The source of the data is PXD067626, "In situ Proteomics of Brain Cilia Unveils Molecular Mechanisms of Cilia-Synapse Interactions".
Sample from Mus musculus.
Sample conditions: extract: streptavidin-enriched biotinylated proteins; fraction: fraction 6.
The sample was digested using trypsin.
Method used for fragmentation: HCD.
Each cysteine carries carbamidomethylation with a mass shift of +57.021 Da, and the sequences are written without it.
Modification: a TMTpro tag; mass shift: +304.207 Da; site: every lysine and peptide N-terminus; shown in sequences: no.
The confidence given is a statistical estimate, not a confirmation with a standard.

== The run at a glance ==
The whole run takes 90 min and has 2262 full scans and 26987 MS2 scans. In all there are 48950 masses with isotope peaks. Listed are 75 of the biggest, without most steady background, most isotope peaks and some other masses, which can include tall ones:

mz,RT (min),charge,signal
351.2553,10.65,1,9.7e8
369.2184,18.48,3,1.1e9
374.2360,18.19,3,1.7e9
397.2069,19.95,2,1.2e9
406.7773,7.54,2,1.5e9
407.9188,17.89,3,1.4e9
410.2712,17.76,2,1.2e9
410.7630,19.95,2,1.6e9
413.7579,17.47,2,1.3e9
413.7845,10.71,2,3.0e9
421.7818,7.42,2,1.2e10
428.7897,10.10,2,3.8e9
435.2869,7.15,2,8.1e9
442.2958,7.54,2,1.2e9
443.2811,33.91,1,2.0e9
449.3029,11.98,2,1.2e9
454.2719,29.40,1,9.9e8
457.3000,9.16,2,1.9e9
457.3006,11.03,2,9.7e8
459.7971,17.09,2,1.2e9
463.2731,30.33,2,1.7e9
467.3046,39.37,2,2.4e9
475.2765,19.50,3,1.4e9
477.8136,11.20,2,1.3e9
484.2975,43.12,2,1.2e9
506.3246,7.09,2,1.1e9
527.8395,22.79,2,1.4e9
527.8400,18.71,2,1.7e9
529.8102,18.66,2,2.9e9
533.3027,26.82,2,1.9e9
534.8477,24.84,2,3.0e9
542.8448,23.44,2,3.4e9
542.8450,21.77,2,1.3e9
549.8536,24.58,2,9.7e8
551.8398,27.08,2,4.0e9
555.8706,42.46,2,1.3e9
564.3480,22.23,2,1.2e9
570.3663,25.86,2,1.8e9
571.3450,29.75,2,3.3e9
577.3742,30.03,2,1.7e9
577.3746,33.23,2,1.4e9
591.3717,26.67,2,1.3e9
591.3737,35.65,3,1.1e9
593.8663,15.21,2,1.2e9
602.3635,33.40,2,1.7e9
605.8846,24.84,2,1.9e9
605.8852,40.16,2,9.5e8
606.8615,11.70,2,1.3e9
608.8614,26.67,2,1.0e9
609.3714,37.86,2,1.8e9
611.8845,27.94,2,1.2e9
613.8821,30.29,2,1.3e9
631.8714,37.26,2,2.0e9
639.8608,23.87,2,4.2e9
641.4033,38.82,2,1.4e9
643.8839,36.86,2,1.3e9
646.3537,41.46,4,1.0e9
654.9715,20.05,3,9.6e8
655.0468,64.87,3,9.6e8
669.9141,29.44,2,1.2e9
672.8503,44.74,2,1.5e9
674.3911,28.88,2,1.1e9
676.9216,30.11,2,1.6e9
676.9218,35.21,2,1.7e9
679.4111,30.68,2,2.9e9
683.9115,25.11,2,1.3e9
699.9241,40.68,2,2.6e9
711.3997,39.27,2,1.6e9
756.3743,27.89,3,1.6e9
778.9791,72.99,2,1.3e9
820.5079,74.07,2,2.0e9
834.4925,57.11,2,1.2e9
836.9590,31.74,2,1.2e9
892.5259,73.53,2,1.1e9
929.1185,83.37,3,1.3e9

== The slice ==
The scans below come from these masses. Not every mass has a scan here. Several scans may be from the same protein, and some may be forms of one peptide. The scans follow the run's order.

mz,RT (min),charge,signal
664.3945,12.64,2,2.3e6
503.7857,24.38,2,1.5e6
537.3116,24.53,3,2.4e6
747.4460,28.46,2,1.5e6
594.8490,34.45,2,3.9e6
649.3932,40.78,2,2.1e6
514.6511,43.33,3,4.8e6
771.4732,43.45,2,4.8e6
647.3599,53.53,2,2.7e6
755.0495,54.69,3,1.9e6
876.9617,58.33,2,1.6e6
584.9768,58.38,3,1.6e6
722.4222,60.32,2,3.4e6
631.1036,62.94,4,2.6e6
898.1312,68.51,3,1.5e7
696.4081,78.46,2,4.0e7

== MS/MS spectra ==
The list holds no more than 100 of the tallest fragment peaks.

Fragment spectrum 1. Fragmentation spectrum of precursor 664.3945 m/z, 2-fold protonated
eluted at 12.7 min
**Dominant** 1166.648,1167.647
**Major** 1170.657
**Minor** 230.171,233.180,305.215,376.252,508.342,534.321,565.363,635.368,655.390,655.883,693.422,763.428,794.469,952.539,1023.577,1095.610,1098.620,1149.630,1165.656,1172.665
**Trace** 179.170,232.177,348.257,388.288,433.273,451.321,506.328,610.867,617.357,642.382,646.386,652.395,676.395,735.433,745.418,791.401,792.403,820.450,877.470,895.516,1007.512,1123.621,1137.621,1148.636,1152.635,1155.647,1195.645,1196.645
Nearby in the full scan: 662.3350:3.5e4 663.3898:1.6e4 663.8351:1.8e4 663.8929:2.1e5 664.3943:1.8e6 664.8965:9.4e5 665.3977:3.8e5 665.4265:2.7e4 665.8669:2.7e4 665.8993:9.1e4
Sequences that fit: {"AGTTQGGK": "99%"}
Protein: E3 ubiquitin-protein ligase HUWE1 (Huwe1, Q7TMY8)
Fragment matches: [(305.215, "intact tag"), (348.257, "a1"), (376.252, "b1"), (433.273, "b2"), (451.321, "y1"), (506.328, "a3"), (508.342, "y2"), (534.321, "b3"), (565.363, "y3"), (617.357, "b4-18"), (635.368, "b4"), (655.390, "p-18^2"), (655.883, "p-17^2"), (676.395, "y4-17"), (693.422, "y4"), (735.433, "a5"), (745.418, "b5-18"), (763.428, "b5"), (794.469, "y5"), (820.450, "b6"), (877.470, "b7"), (895.516, "y6"), (952.539, "y7")]

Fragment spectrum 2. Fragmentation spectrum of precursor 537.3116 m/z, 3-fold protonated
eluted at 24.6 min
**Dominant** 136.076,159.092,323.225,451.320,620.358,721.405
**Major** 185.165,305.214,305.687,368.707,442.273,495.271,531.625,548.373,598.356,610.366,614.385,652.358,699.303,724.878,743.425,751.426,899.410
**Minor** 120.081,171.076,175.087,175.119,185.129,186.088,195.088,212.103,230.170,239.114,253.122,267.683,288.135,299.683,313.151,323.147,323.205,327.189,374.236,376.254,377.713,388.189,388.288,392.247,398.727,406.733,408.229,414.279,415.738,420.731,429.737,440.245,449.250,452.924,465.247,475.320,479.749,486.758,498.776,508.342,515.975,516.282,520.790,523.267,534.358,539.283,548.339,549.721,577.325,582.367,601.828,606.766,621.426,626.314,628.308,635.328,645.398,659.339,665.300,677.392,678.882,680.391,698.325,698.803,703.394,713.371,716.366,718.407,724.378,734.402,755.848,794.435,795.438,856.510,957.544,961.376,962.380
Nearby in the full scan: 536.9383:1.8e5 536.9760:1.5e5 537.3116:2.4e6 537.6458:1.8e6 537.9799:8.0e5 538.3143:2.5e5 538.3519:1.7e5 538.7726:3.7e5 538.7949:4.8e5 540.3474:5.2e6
Sequences that fit: {"HPNTIEYK": "98%"}
Protein: Serine/threonine-protein kinase TAO3 (Taok3, Q8BYC6)
Fragment matches: [(136.076, "Imm-Y"), (305.214, "intact tag"), (327.189, "b3^2"), (368.707, "b4-18^2"), (377.713, "b4^2"), (414.279, "a1"), (442.273, "b1"), (451.320, "y1"), (498.776, "b6^2"), (614.385, "y2"), (743.425, "y3"), (856.510, "y4")]

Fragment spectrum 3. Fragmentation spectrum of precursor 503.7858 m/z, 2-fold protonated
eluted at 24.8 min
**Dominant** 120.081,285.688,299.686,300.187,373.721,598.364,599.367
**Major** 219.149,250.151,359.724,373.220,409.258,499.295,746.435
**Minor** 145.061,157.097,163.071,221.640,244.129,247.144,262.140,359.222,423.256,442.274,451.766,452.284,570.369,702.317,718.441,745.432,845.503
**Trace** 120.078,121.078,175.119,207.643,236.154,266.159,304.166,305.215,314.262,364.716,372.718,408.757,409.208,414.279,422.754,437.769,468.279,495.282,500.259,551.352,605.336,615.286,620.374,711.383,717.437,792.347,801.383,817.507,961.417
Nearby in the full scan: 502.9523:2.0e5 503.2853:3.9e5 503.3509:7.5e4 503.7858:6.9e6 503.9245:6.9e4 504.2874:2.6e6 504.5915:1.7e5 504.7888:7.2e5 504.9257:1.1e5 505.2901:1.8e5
Sequences that fit: {"HGVFVGS": "95%"}
Protein: Phosphoenolpyruvate carboxykinase [GTP], mitochondrial (Pck2, Q8BH04)
Fragment matches: [(120.081, "Imm-F"), (145.061, "y2-18"), (163.071, "y2"), (244.129, "y3-18"), (262.140, "y3"), (304.166, "int GVF"), (305.215, "intact tag"), (373.220, "b4^2"), (409.208, "y4"), (414.279, "a1"), (422.754, "b5^2"), (442.274, "b1"), (499.295, "b2"), (570.369, "a3"), (598.364, "b3"), (717.437, "a4"), (745.432, "b4")]

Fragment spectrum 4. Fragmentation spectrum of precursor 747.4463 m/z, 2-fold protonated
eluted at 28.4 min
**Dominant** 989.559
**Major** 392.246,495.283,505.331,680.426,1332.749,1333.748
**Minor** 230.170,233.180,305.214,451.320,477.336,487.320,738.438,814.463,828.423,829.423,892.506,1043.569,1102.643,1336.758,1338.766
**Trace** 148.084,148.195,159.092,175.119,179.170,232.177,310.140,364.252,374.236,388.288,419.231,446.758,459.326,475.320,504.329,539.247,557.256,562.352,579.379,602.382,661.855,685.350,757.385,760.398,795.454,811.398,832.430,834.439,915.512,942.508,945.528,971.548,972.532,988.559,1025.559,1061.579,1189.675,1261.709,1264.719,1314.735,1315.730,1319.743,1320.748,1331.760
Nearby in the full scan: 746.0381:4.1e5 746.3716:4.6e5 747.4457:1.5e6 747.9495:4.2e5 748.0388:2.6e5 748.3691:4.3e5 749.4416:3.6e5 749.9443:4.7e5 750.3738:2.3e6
Sequences that fit: {"SLPPDTQK": "99%"}
Protein: E3 ubiquitin-protein ligase HUWE1 (Huwe1, Q7TMY8)
Fragment matches: [(305.214, "intact tag"), (310.140, "int PPD"), (364.252, "a1"), (392.246, "b1"), (446.758, "y5^2"), (451.320, "y1"), (477.336, "a2"), (487.320, "b2-18"), (495.283, "y6^2"), (505.331, "b2"), (539.247, "int PPDTQ"), (562.352, "y2-17"), (579.379, "y2"), (602.382, "b3"), (680.426, "y3"), (738.438, "p-18^2"), (795.454, "y4"), (814.463, "b5"), (892.506, "y5"), (915.512, "b6"), (971.548, "y6-18"), (972.532, "y6-17"), (989.559, "y6"), (1025.559, "b7-18"), (1043.569, "b7"), (1102.643, "y7")]

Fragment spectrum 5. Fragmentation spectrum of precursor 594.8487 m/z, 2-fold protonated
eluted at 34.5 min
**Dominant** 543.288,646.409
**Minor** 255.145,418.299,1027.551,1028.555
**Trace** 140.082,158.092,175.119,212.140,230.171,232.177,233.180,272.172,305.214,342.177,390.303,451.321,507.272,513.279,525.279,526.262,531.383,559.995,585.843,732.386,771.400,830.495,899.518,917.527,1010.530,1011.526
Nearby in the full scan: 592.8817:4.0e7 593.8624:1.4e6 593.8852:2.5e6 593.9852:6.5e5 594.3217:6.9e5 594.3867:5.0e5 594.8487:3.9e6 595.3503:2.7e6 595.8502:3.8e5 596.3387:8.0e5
Sequences that fit: {"LLDPSSPR": "99%"}
Protein: Mannosyl-oligosaccharide glucosidase (Mogs, Q80UM7)
Fragment matches: [(158.092, "y1-17"), (175.119, "y1"), (255.145, "y2-17"), (272.172, "y2"), (305.214, "intact tag"), (342.177, "y3-17"), (390.303, "a1"), (418.299, "b1"), (525.279, "y5-18"), (526.262, "y5-17"), (531.383, "b2"), (543.288, "y5"), (585.843, "p-18^2"), (646.409, "b3"), (771.400, "y7"), (830.495, "b5"), (899.518, "b6-18"), (917.527, "b6")]

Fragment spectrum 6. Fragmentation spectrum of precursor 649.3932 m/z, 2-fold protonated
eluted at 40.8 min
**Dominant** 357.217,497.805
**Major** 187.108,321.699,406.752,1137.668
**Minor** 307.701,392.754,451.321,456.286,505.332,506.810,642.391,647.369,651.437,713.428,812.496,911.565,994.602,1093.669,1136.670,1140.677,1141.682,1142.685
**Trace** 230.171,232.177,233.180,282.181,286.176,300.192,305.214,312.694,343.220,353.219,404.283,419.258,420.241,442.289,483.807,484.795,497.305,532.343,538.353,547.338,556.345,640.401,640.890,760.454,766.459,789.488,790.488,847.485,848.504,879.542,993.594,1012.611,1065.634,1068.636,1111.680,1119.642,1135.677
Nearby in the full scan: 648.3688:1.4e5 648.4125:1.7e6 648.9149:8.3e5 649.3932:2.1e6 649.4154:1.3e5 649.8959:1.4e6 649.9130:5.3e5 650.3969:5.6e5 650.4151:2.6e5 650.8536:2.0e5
Sequences that fit: {"VTHAVVTVPA": "99%"}
Protein: Endoplasmic reticulum chaperone BiP (Hspa5, P20029)
Fragment matches: [(187.108, "y2"), (282.181, "int VVT-18"), (286.176, "y3"), (300.192, "int VVT"), (305.214, "intact tag"), (404.283, "b1"), (406.752, "b5^2"), (456.286, "b6^2"), (497.805, "b7-18^2"), (505.332, "b2"), (506.810, "b7^2"), (547.338, "b8-18^2"), (556.345, "b8^2"), (642.391, "b3"), (713.428, "b4"), (812.496, "b5"), (911.565, "b6"), (994.602, "b7-18"), (1012.611, "b7"), (1093.669, "b8-18"), (1111.680, "b8")]

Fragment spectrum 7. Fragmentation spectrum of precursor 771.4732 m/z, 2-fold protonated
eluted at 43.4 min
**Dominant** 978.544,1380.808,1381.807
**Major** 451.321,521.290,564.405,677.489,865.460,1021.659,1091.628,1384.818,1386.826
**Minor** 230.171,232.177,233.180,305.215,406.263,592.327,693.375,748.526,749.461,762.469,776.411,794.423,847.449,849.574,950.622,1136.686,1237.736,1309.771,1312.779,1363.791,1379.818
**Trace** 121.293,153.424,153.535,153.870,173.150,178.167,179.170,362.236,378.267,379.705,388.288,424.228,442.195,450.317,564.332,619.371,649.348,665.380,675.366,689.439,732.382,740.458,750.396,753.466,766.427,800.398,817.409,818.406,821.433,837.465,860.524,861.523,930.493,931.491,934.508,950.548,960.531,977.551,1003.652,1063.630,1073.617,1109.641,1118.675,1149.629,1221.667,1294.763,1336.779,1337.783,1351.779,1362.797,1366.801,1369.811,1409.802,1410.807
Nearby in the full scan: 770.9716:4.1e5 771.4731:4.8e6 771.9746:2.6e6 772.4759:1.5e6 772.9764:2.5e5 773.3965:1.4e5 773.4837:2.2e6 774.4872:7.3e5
Sequences that fit: {"TDATTAIIK": "99%"}
Protein: E3 ubiquitin-protein ligase HUWE1 (Huwe1, Q7TMY8)
Fragment matches: [(305.215, "intact tag"), (378.267, "a1"), (406.263, "b1"), (451.321, "y1"), (521.290, "b2"), (564.332, "a3"), (564.405, "y2"), (592.327, "b3"), (665.380, "a4"), (675.366, "b4-18"), (677.489, "y3"), (693.375, "b4"), (748.526, "y4"), (762.469, "p-18^2"), (766.427, "a5"), (776.411, "b5-18"), (794.423, "b5"), (837.465, "a6"), (847.449, "b6-18"), (849.574, "y5"), (865.460, "b6"), (950.548, "a7"), (950.622, "y6"), (960.531, "b7-18"), (978.544, "b7"), (1003.652, "y7-18"), (1021.659, "y7"), (1063.630, "a8"), (1073.617, "b8-18"), (1091.628, "b8"), (1118.675, "y8-18"), (1136.686, "y8")]

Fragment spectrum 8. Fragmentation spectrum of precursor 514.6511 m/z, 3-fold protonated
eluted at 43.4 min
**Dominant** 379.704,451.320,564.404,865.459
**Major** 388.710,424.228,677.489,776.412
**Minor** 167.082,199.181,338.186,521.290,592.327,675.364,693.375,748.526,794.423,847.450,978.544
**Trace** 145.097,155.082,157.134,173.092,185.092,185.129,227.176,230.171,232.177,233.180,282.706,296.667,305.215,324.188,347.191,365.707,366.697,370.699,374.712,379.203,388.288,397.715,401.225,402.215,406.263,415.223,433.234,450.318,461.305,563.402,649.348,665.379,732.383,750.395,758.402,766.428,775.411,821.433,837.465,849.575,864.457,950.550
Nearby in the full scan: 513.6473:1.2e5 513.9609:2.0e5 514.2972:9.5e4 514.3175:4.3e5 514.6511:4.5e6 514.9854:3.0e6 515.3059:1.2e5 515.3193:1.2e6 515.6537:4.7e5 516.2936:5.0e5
The same neutral mass as scan 7, in a different charge state and at about the same time. The peaks in common include that scan's b5, b6, b7, y1, y2, y3, y4 and y5.
Sequences that fit: {"TDATTAIIK": "99%"}
Protein: E3 ubiquitin-protein ligase HUWE1 (Huwe1, Q7TMY8)
Fragment matches: [(145.097, "int AT-28"), (155.082, "int AT-18"), (157.134, "int AI-28"), (173.092, "int AT"), (185.129, "int AI"), (199.181, "int II-28"), (227.176, "int II"), (282.706, "y2^2"), (305.215, "intact tag"), (406.263, "b1"), (451.320, "y1"), (521.290, "b2"), (564.404, "y2"), (592.327, "b3"), (665.379, "a4"), (675.364, "b4-18"), (677.489, "y3"), (693.375, "b4"), (748.526, "y4"), (766.428, "a5"), (776.412, "b5-18"), (794.423, "b5"), (837.465, "a6"), (847.450, "b6-18"), (849.575, "y5"), (865.459, "b6"), (950.550, "a7"), (978.544, "b7")]

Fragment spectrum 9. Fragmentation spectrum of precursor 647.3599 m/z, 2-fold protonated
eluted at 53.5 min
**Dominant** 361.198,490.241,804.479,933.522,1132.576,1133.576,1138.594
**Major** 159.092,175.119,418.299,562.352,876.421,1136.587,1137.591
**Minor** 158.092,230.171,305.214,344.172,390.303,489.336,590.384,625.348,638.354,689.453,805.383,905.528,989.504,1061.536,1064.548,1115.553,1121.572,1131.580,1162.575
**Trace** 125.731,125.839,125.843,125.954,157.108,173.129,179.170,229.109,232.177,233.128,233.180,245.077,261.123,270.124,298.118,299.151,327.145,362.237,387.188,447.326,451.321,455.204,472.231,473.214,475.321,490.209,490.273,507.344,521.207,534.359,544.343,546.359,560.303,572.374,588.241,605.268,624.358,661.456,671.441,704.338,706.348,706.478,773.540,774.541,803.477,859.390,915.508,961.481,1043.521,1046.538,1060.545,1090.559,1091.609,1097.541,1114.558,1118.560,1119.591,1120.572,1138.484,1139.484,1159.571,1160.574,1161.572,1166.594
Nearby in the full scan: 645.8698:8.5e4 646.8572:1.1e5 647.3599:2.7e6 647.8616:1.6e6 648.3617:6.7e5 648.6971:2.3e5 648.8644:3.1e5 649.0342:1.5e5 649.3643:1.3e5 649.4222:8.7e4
Sequences that fit: {"LATVDEWR": "99%"}
Protein: N-acylneuraminate cytidylyltransferase (Cmas, Q99KK2)
Fragment matches: [(157.108, "y1-18"), (158.092, "y1-17"), (159.092, "Imm-W"), (175.119, "y1"), (245.077, "int DE"), (305.214, "intact tag"), (344.172, "y2-17"), (361.198, "y2"), (387.188, "int ATVD"), (390.303, "a1"), (418.299, "b1"), (472.231, "y3-18"), (473.214, "y3-17"), (489.336, "b2"), (490.241, "y3"), (572.374, "b3-18"), (588.241, "y4-17"), (590.384, "b3"), (605.268, "y4"), (638.354, "p-18^2"), (661.456, "a4"), (671.441, "b4-18"), (689.453, "b4"), (704.338, "y5"), (804.479, "b5"), (805.383, "y6"), (859.390, "y7-17"), (876.421, "y7"), (905.528, "a6"), (915.508, "b6-18"), (933.522, "b6"), (1091.609, "a7"), (1119.591, "b7")]

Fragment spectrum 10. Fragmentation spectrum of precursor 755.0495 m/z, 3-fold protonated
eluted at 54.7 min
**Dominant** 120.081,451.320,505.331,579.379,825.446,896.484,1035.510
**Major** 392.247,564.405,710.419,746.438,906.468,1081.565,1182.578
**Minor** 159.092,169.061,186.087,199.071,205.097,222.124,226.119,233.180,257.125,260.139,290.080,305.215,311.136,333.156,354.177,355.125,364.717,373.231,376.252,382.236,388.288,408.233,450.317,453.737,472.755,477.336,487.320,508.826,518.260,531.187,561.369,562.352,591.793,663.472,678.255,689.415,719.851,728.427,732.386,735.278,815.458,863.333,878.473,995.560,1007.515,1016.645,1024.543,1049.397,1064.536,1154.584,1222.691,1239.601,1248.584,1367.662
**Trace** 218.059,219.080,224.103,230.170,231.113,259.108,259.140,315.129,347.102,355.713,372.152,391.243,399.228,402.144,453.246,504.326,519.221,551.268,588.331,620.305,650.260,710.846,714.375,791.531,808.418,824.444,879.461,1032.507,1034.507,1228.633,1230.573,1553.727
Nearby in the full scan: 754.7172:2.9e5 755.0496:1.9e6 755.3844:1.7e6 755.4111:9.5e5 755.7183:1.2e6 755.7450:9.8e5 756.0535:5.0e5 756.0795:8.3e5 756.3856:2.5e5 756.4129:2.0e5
Sequences that fit: {"SLPSGCEFGQADMQK": "99%"}
Protein: E3 ubiquitin-protein ligase HUWE1 (Huwe1, Q7TMY8)
Fragment matches: [(120.081, "Imm-F"), (186.087, "int GQ"), (205.097, "int FG"), (218.059, "int GC"), (257.125, "int GQA"), (290.080, "int CE"), (305.215, "intact tag"), (315.129, "int QAD"), (333.156, "int FGQ"), (347.102, "int GCE"), (355.713, "y3^2"), (372.152, "int GQAD"), (392.247, "b1"), (402.144, "int PSGC"), (451.320, "y1"), (477.336, "a2"), (487.320, "b2-18"), (505.331, "b2"), (531.187, "int PSGCE"), (561.369, "y2-18"), (562.352, "y2-17"), (579.379, "y2"), (678.255, "int PSGCEF"), (689.415, "b4"), (710.419, "y3"), (728.427, "b5-18"), (746.438, "b5"), (808.418, "y4-17"), (825.446, "y4"), (878.473, "y5-18"), (879.461, "y5-17"), (896.484, "y5"), (906.468, "b6"), (1007.515, "y6-17"), (1024.543, "y6"), (1035.510, "b7"), (1064.536, "y7-17"), (1081.565, "y7"), (1154.584, "a8"), (1182.578, "b8"), (1228.633, "y8"), (1239.601, "b9"), (1367.662, "b10"), (1553.727, "b12")]

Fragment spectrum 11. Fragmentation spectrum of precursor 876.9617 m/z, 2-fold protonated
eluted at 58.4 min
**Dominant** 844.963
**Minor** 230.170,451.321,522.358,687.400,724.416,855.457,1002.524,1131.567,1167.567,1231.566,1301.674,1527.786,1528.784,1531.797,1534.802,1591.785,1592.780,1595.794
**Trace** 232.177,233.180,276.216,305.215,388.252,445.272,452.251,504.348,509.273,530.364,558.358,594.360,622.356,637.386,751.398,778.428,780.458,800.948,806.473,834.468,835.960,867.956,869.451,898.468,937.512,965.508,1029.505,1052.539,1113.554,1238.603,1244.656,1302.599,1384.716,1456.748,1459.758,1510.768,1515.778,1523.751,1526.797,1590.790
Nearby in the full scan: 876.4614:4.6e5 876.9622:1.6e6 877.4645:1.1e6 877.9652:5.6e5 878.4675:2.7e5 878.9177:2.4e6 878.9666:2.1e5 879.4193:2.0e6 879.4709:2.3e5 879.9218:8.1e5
Sequences that fit: {"M[Oxidation]GIEFMSDAK": "99%"}
Protein: WASP family, member 3 (Wasf3, A0A571BF78)
Fragment matches: [(305.215, "intact tag"), (445.272, "b2-64"), (451.321, "y1"), (452.251, "b1"), (504.348, "y2-18"), (509.273, "b2"), (522.358, "y2"), (558.358, "b3-64"), (594.360, "a3"), (622.356, "b3"), (637.386, "y3"), (687.400, "b4-64"), (724.416, "y4"), (751.398, "b4"), (834.468, "b5-64"), (844.963, "p-64^2"), (855.457, "y5"), (867.956, "p-18^2"), (898.468, "b5"), (965.508, "b6-64"), (1002.524, "y6"), (1029.505, "b6"), (1052.539, "b7-64"), (1113.554, "y7-18"), (1131.567, "y7"), (1167.567, "b8-64"), (1231.566, "b8"), (1238.603, "b9-64"), (1244.656, "y8"), (1301.674, "y9"), (1302.599, "b9")]

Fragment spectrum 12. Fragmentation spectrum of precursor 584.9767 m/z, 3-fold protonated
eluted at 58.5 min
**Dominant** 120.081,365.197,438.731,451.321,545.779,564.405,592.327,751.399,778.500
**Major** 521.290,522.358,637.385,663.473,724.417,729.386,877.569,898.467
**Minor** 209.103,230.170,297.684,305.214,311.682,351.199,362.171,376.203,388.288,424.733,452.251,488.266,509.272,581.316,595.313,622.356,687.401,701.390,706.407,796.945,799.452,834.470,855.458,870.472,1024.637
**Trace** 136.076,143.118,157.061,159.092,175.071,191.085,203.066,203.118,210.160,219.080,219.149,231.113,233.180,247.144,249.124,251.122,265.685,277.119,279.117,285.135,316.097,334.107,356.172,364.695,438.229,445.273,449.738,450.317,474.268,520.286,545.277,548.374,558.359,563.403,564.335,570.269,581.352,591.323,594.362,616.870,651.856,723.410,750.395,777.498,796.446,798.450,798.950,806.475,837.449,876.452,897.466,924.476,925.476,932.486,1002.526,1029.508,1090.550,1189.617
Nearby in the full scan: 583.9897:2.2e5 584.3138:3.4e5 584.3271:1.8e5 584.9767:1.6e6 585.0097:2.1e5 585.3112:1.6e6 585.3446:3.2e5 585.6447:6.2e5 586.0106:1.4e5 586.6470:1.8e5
The same neutral mass as scan 11, in a different charge state and at about the same time. Recurring here: that scan's b5, b6, y1, y2, y3, y4, y5 and y6.
Sequences that fit: {"M[Oxidation]GIEFMSDAK": "99%"}
Protein: WASP family, member 3 (Wasf3, A0A571BF78)
Fragment matches: [(120.081, "Imm-F"), (305.214, "intact tag"), (316.097, "int MSD-18"), (334.107, "int MSD"), (445.273, "b2-64"), (451.321, "y1"), (452.251, "b1"), (509.272, "b2"), (522.358, "y2"), (558.359, "b3-64"), (594.362, "a3"), (622.356, "b3"), (637.385, "y3"), (687.401, "b4-64"), (706.407, "y4-18"), (724.417, "y4"), (751.399, "b4"), (834.470, "b5-64"), (837.449, "y5-18"), (855.458, "y5"), (870.472, "a5"), (898.467, "b5"), (1002.526, "y6"), (1029.508, "b6")]
Apparently also in the isolation window: TDAHFVDVIK, 3+, precursor 585.01. Ions: b2 521.290, y2 564.405, b3 592.327, y3 663.473, b4 729.386, y4 778.500, b5 876.452, y5 877.569, y6 1024.637, b7 1090.550, b8 1189.617

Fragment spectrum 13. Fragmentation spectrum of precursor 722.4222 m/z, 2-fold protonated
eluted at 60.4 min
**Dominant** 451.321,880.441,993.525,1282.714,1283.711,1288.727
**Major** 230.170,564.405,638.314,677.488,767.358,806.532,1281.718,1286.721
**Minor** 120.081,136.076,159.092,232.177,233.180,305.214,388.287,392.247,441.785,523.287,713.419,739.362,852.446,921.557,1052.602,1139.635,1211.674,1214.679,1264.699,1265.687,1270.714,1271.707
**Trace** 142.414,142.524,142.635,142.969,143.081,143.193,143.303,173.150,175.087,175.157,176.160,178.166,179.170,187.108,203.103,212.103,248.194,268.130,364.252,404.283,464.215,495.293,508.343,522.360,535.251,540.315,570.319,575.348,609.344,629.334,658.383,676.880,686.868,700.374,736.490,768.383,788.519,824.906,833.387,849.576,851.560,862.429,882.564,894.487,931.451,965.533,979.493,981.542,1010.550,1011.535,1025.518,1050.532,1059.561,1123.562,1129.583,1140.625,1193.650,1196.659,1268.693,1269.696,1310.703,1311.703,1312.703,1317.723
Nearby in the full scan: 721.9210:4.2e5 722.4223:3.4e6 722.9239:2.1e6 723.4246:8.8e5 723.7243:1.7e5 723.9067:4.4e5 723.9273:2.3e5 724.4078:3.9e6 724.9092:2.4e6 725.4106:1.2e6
Sequences that fit: {"SMDELLK": "99%"}
Protein: STE20/SPS1-related proline-alanine-rich protein kinase (Stk39, Q9Z1W9) (or a close relative)
Fragment matches: [(305.214, "intact tag"), (364.252, "a1"), (392.247, "b1"), (451.321, "y1"), (495.293, "a2"), (523.287, "b2"), (564.405, "y2"), (638.314, "b3"), (677.488, "y3"), (713.419, "p-18^2"), (739.362, "a4"), (767.358, "b4"), (788.519, "y4-18"), (806.532, "y4"), (852.446, "a5"), (862.429, "b5-18"), (880.441, "b5"), (921.557, "y5"), (965.533, "a6"), (993.525, "b6"), (1052.602, "y6")]

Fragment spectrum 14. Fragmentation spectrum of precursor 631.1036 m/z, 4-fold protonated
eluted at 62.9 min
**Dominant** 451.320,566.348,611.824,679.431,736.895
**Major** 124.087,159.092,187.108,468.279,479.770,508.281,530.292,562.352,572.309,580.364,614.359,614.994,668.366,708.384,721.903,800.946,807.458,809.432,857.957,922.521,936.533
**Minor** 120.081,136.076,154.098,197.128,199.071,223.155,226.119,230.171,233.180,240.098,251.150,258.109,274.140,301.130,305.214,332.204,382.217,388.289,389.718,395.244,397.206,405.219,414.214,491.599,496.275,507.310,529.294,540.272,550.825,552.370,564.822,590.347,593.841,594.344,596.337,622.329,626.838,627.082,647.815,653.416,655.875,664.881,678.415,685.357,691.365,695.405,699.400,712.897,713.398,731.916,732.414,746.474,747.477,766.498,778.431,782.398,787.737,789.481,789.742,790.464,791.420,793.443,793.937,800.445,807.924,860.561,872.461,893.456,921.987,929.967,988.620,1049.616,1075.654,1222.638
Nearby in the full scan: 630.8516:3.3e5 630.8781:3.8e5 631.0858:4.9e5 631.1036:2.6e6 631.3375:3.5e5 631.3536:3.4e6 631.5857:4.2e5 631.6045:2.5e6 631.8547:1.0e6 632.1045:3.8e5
Sequences that fit: {"TTSNTLHYIHIEQLDK": "99%"}
Protein: E3 ubiquitin-protein ligase HUWE1 (Huwe1, Q7TMY8)
Fragment matches: [(136.076, "Imm-Y"), (223.155, "int LH-28"), (240.098, "int EQ-18"), (251.150, "int LH"), (258.109, "int EQ"), (301.130, "int HY"), (305.214, "intact tag"), (395.244, "y4-18^2"), (414.214, "int LHY"), (451.320, "y1"), (491.599, "b10^3"), (507.310, "b2"), (529.294, "b11^3"), (530.292, "b7^2"), (566.348, "y2"), (572.309, "b12^3"), (593.841, "y7^2"), (594.344, "b3"), (611.824, "b8^2"), (614.994, "b13^3"), (668.366, "b9^2"), (679.431, "y3"), (691.365, "b4-17"), (708.384, "b4"), (731.916, "y9^2"), (732.414, "y9^2 iso1"), (736.895, "b10^2"), (789.481, "y4-18"), (790.464, "y4-17"), (791.420, "b5-18"), (793.443, "b11^2"), (800.445, "y10^2"), (800.946, "y10^2 iso1"), (809.432, "b5"), (857.957, "b12^2"), (921.987, "b13^2"), (922.521, "b6"), (936.533, "y5"), (1049.616, "y6"), (1222.638, "b8")]

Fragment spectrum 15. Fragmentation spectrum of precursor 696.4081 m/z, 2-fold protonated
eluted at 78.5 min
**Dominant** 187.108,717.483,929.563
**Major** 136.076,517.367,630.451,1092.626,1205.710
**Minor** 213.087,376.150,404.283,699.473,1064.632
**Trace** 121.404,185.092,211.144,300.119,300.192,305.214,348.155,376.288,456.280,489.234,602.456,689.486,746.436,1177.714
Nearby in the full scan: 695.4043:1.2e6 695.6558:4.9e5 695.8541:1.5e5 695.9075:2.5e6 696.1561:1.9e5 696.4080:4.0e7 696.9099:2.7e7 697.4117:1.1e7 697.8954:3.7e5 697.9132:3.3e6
Sequences that fit: {"VLLSPDYLPA": "99%"}
Protein: E3 ubiquitin-protein ligase HUWE1 (Huwe1, Q7TMY8)
Fragment matches: [(136.076, "Imm-Y"), (185.092, "int SP"), (187.108, "y2"), (211.144, "int LP"), (213.087, "int PD"), (300.119, "int SPD"), (300.192, "y3"), (305.214, "intact tag"), (376.150, "int PDY"), (376.288, "a1"), (404.283, "b1"), (489.234, "int PDYL"), (517.367, "b2"), (602.456, "a3"), (630.451, "b3"), (689.486, "a4"), (699.473, "b4-18"), (717.483, "b4"), (929.563, "b6"), (1064.632, "a7"), (1092.626, "b7"), (1177.714, "a8"), (1205.710, "b8")]

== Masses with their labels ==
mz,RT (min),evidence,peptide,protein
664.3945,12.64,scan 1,AGTTQGGK,Huwe1
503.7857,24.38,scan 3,HGVFVGS,Pck2
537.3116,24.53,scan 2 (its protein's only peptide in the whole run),HPNTIEYK,Taok3 (rests on one peptide)
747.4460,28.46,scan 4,SLPPDTQK,Huwe1
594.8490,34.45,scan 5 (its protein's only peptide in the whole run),LLDPSSPR,Mogs (rests on one peptide)
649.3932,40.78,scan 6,VTHAVVTVPA,Hspa5
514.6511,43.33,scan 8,TDATTAIIK,Huwe1
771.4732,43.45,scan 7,TDATTAIIK,Huwe1
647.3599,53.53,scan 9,LATVDEWR,Cmas
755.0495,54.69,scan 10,SLPSGCEFGQADMQK,Huwe1
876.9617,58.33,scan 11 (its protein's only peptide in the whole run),M[Oxidation]GIEFMSDAK,Wasf3 (rests on one peptide)
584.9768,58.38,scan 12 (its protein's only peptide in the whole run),M[Oxidation]GIEFMSDAK,Wasf3 (rests on one peptide)
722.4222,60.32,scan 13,SMDELLK,Stk39 (or a close relative)
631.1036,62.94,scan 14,TTSNTLHYIHIEQLDK,Huwe1
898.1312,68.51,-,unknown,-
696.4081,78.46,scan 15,VLLSPDYLPA,Huwe1

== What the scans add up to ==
- Scans 1, 4, 7, 8, 10, 14 and 15: 6 peptides of E3 ubiquitin-protein ligase HUWE1 (Huwe1, Q7TMY8). These scans cover residues 216-231, 633-642, 675-683, 959-973, 981-988 and 3950-3957 of its 4377 residues.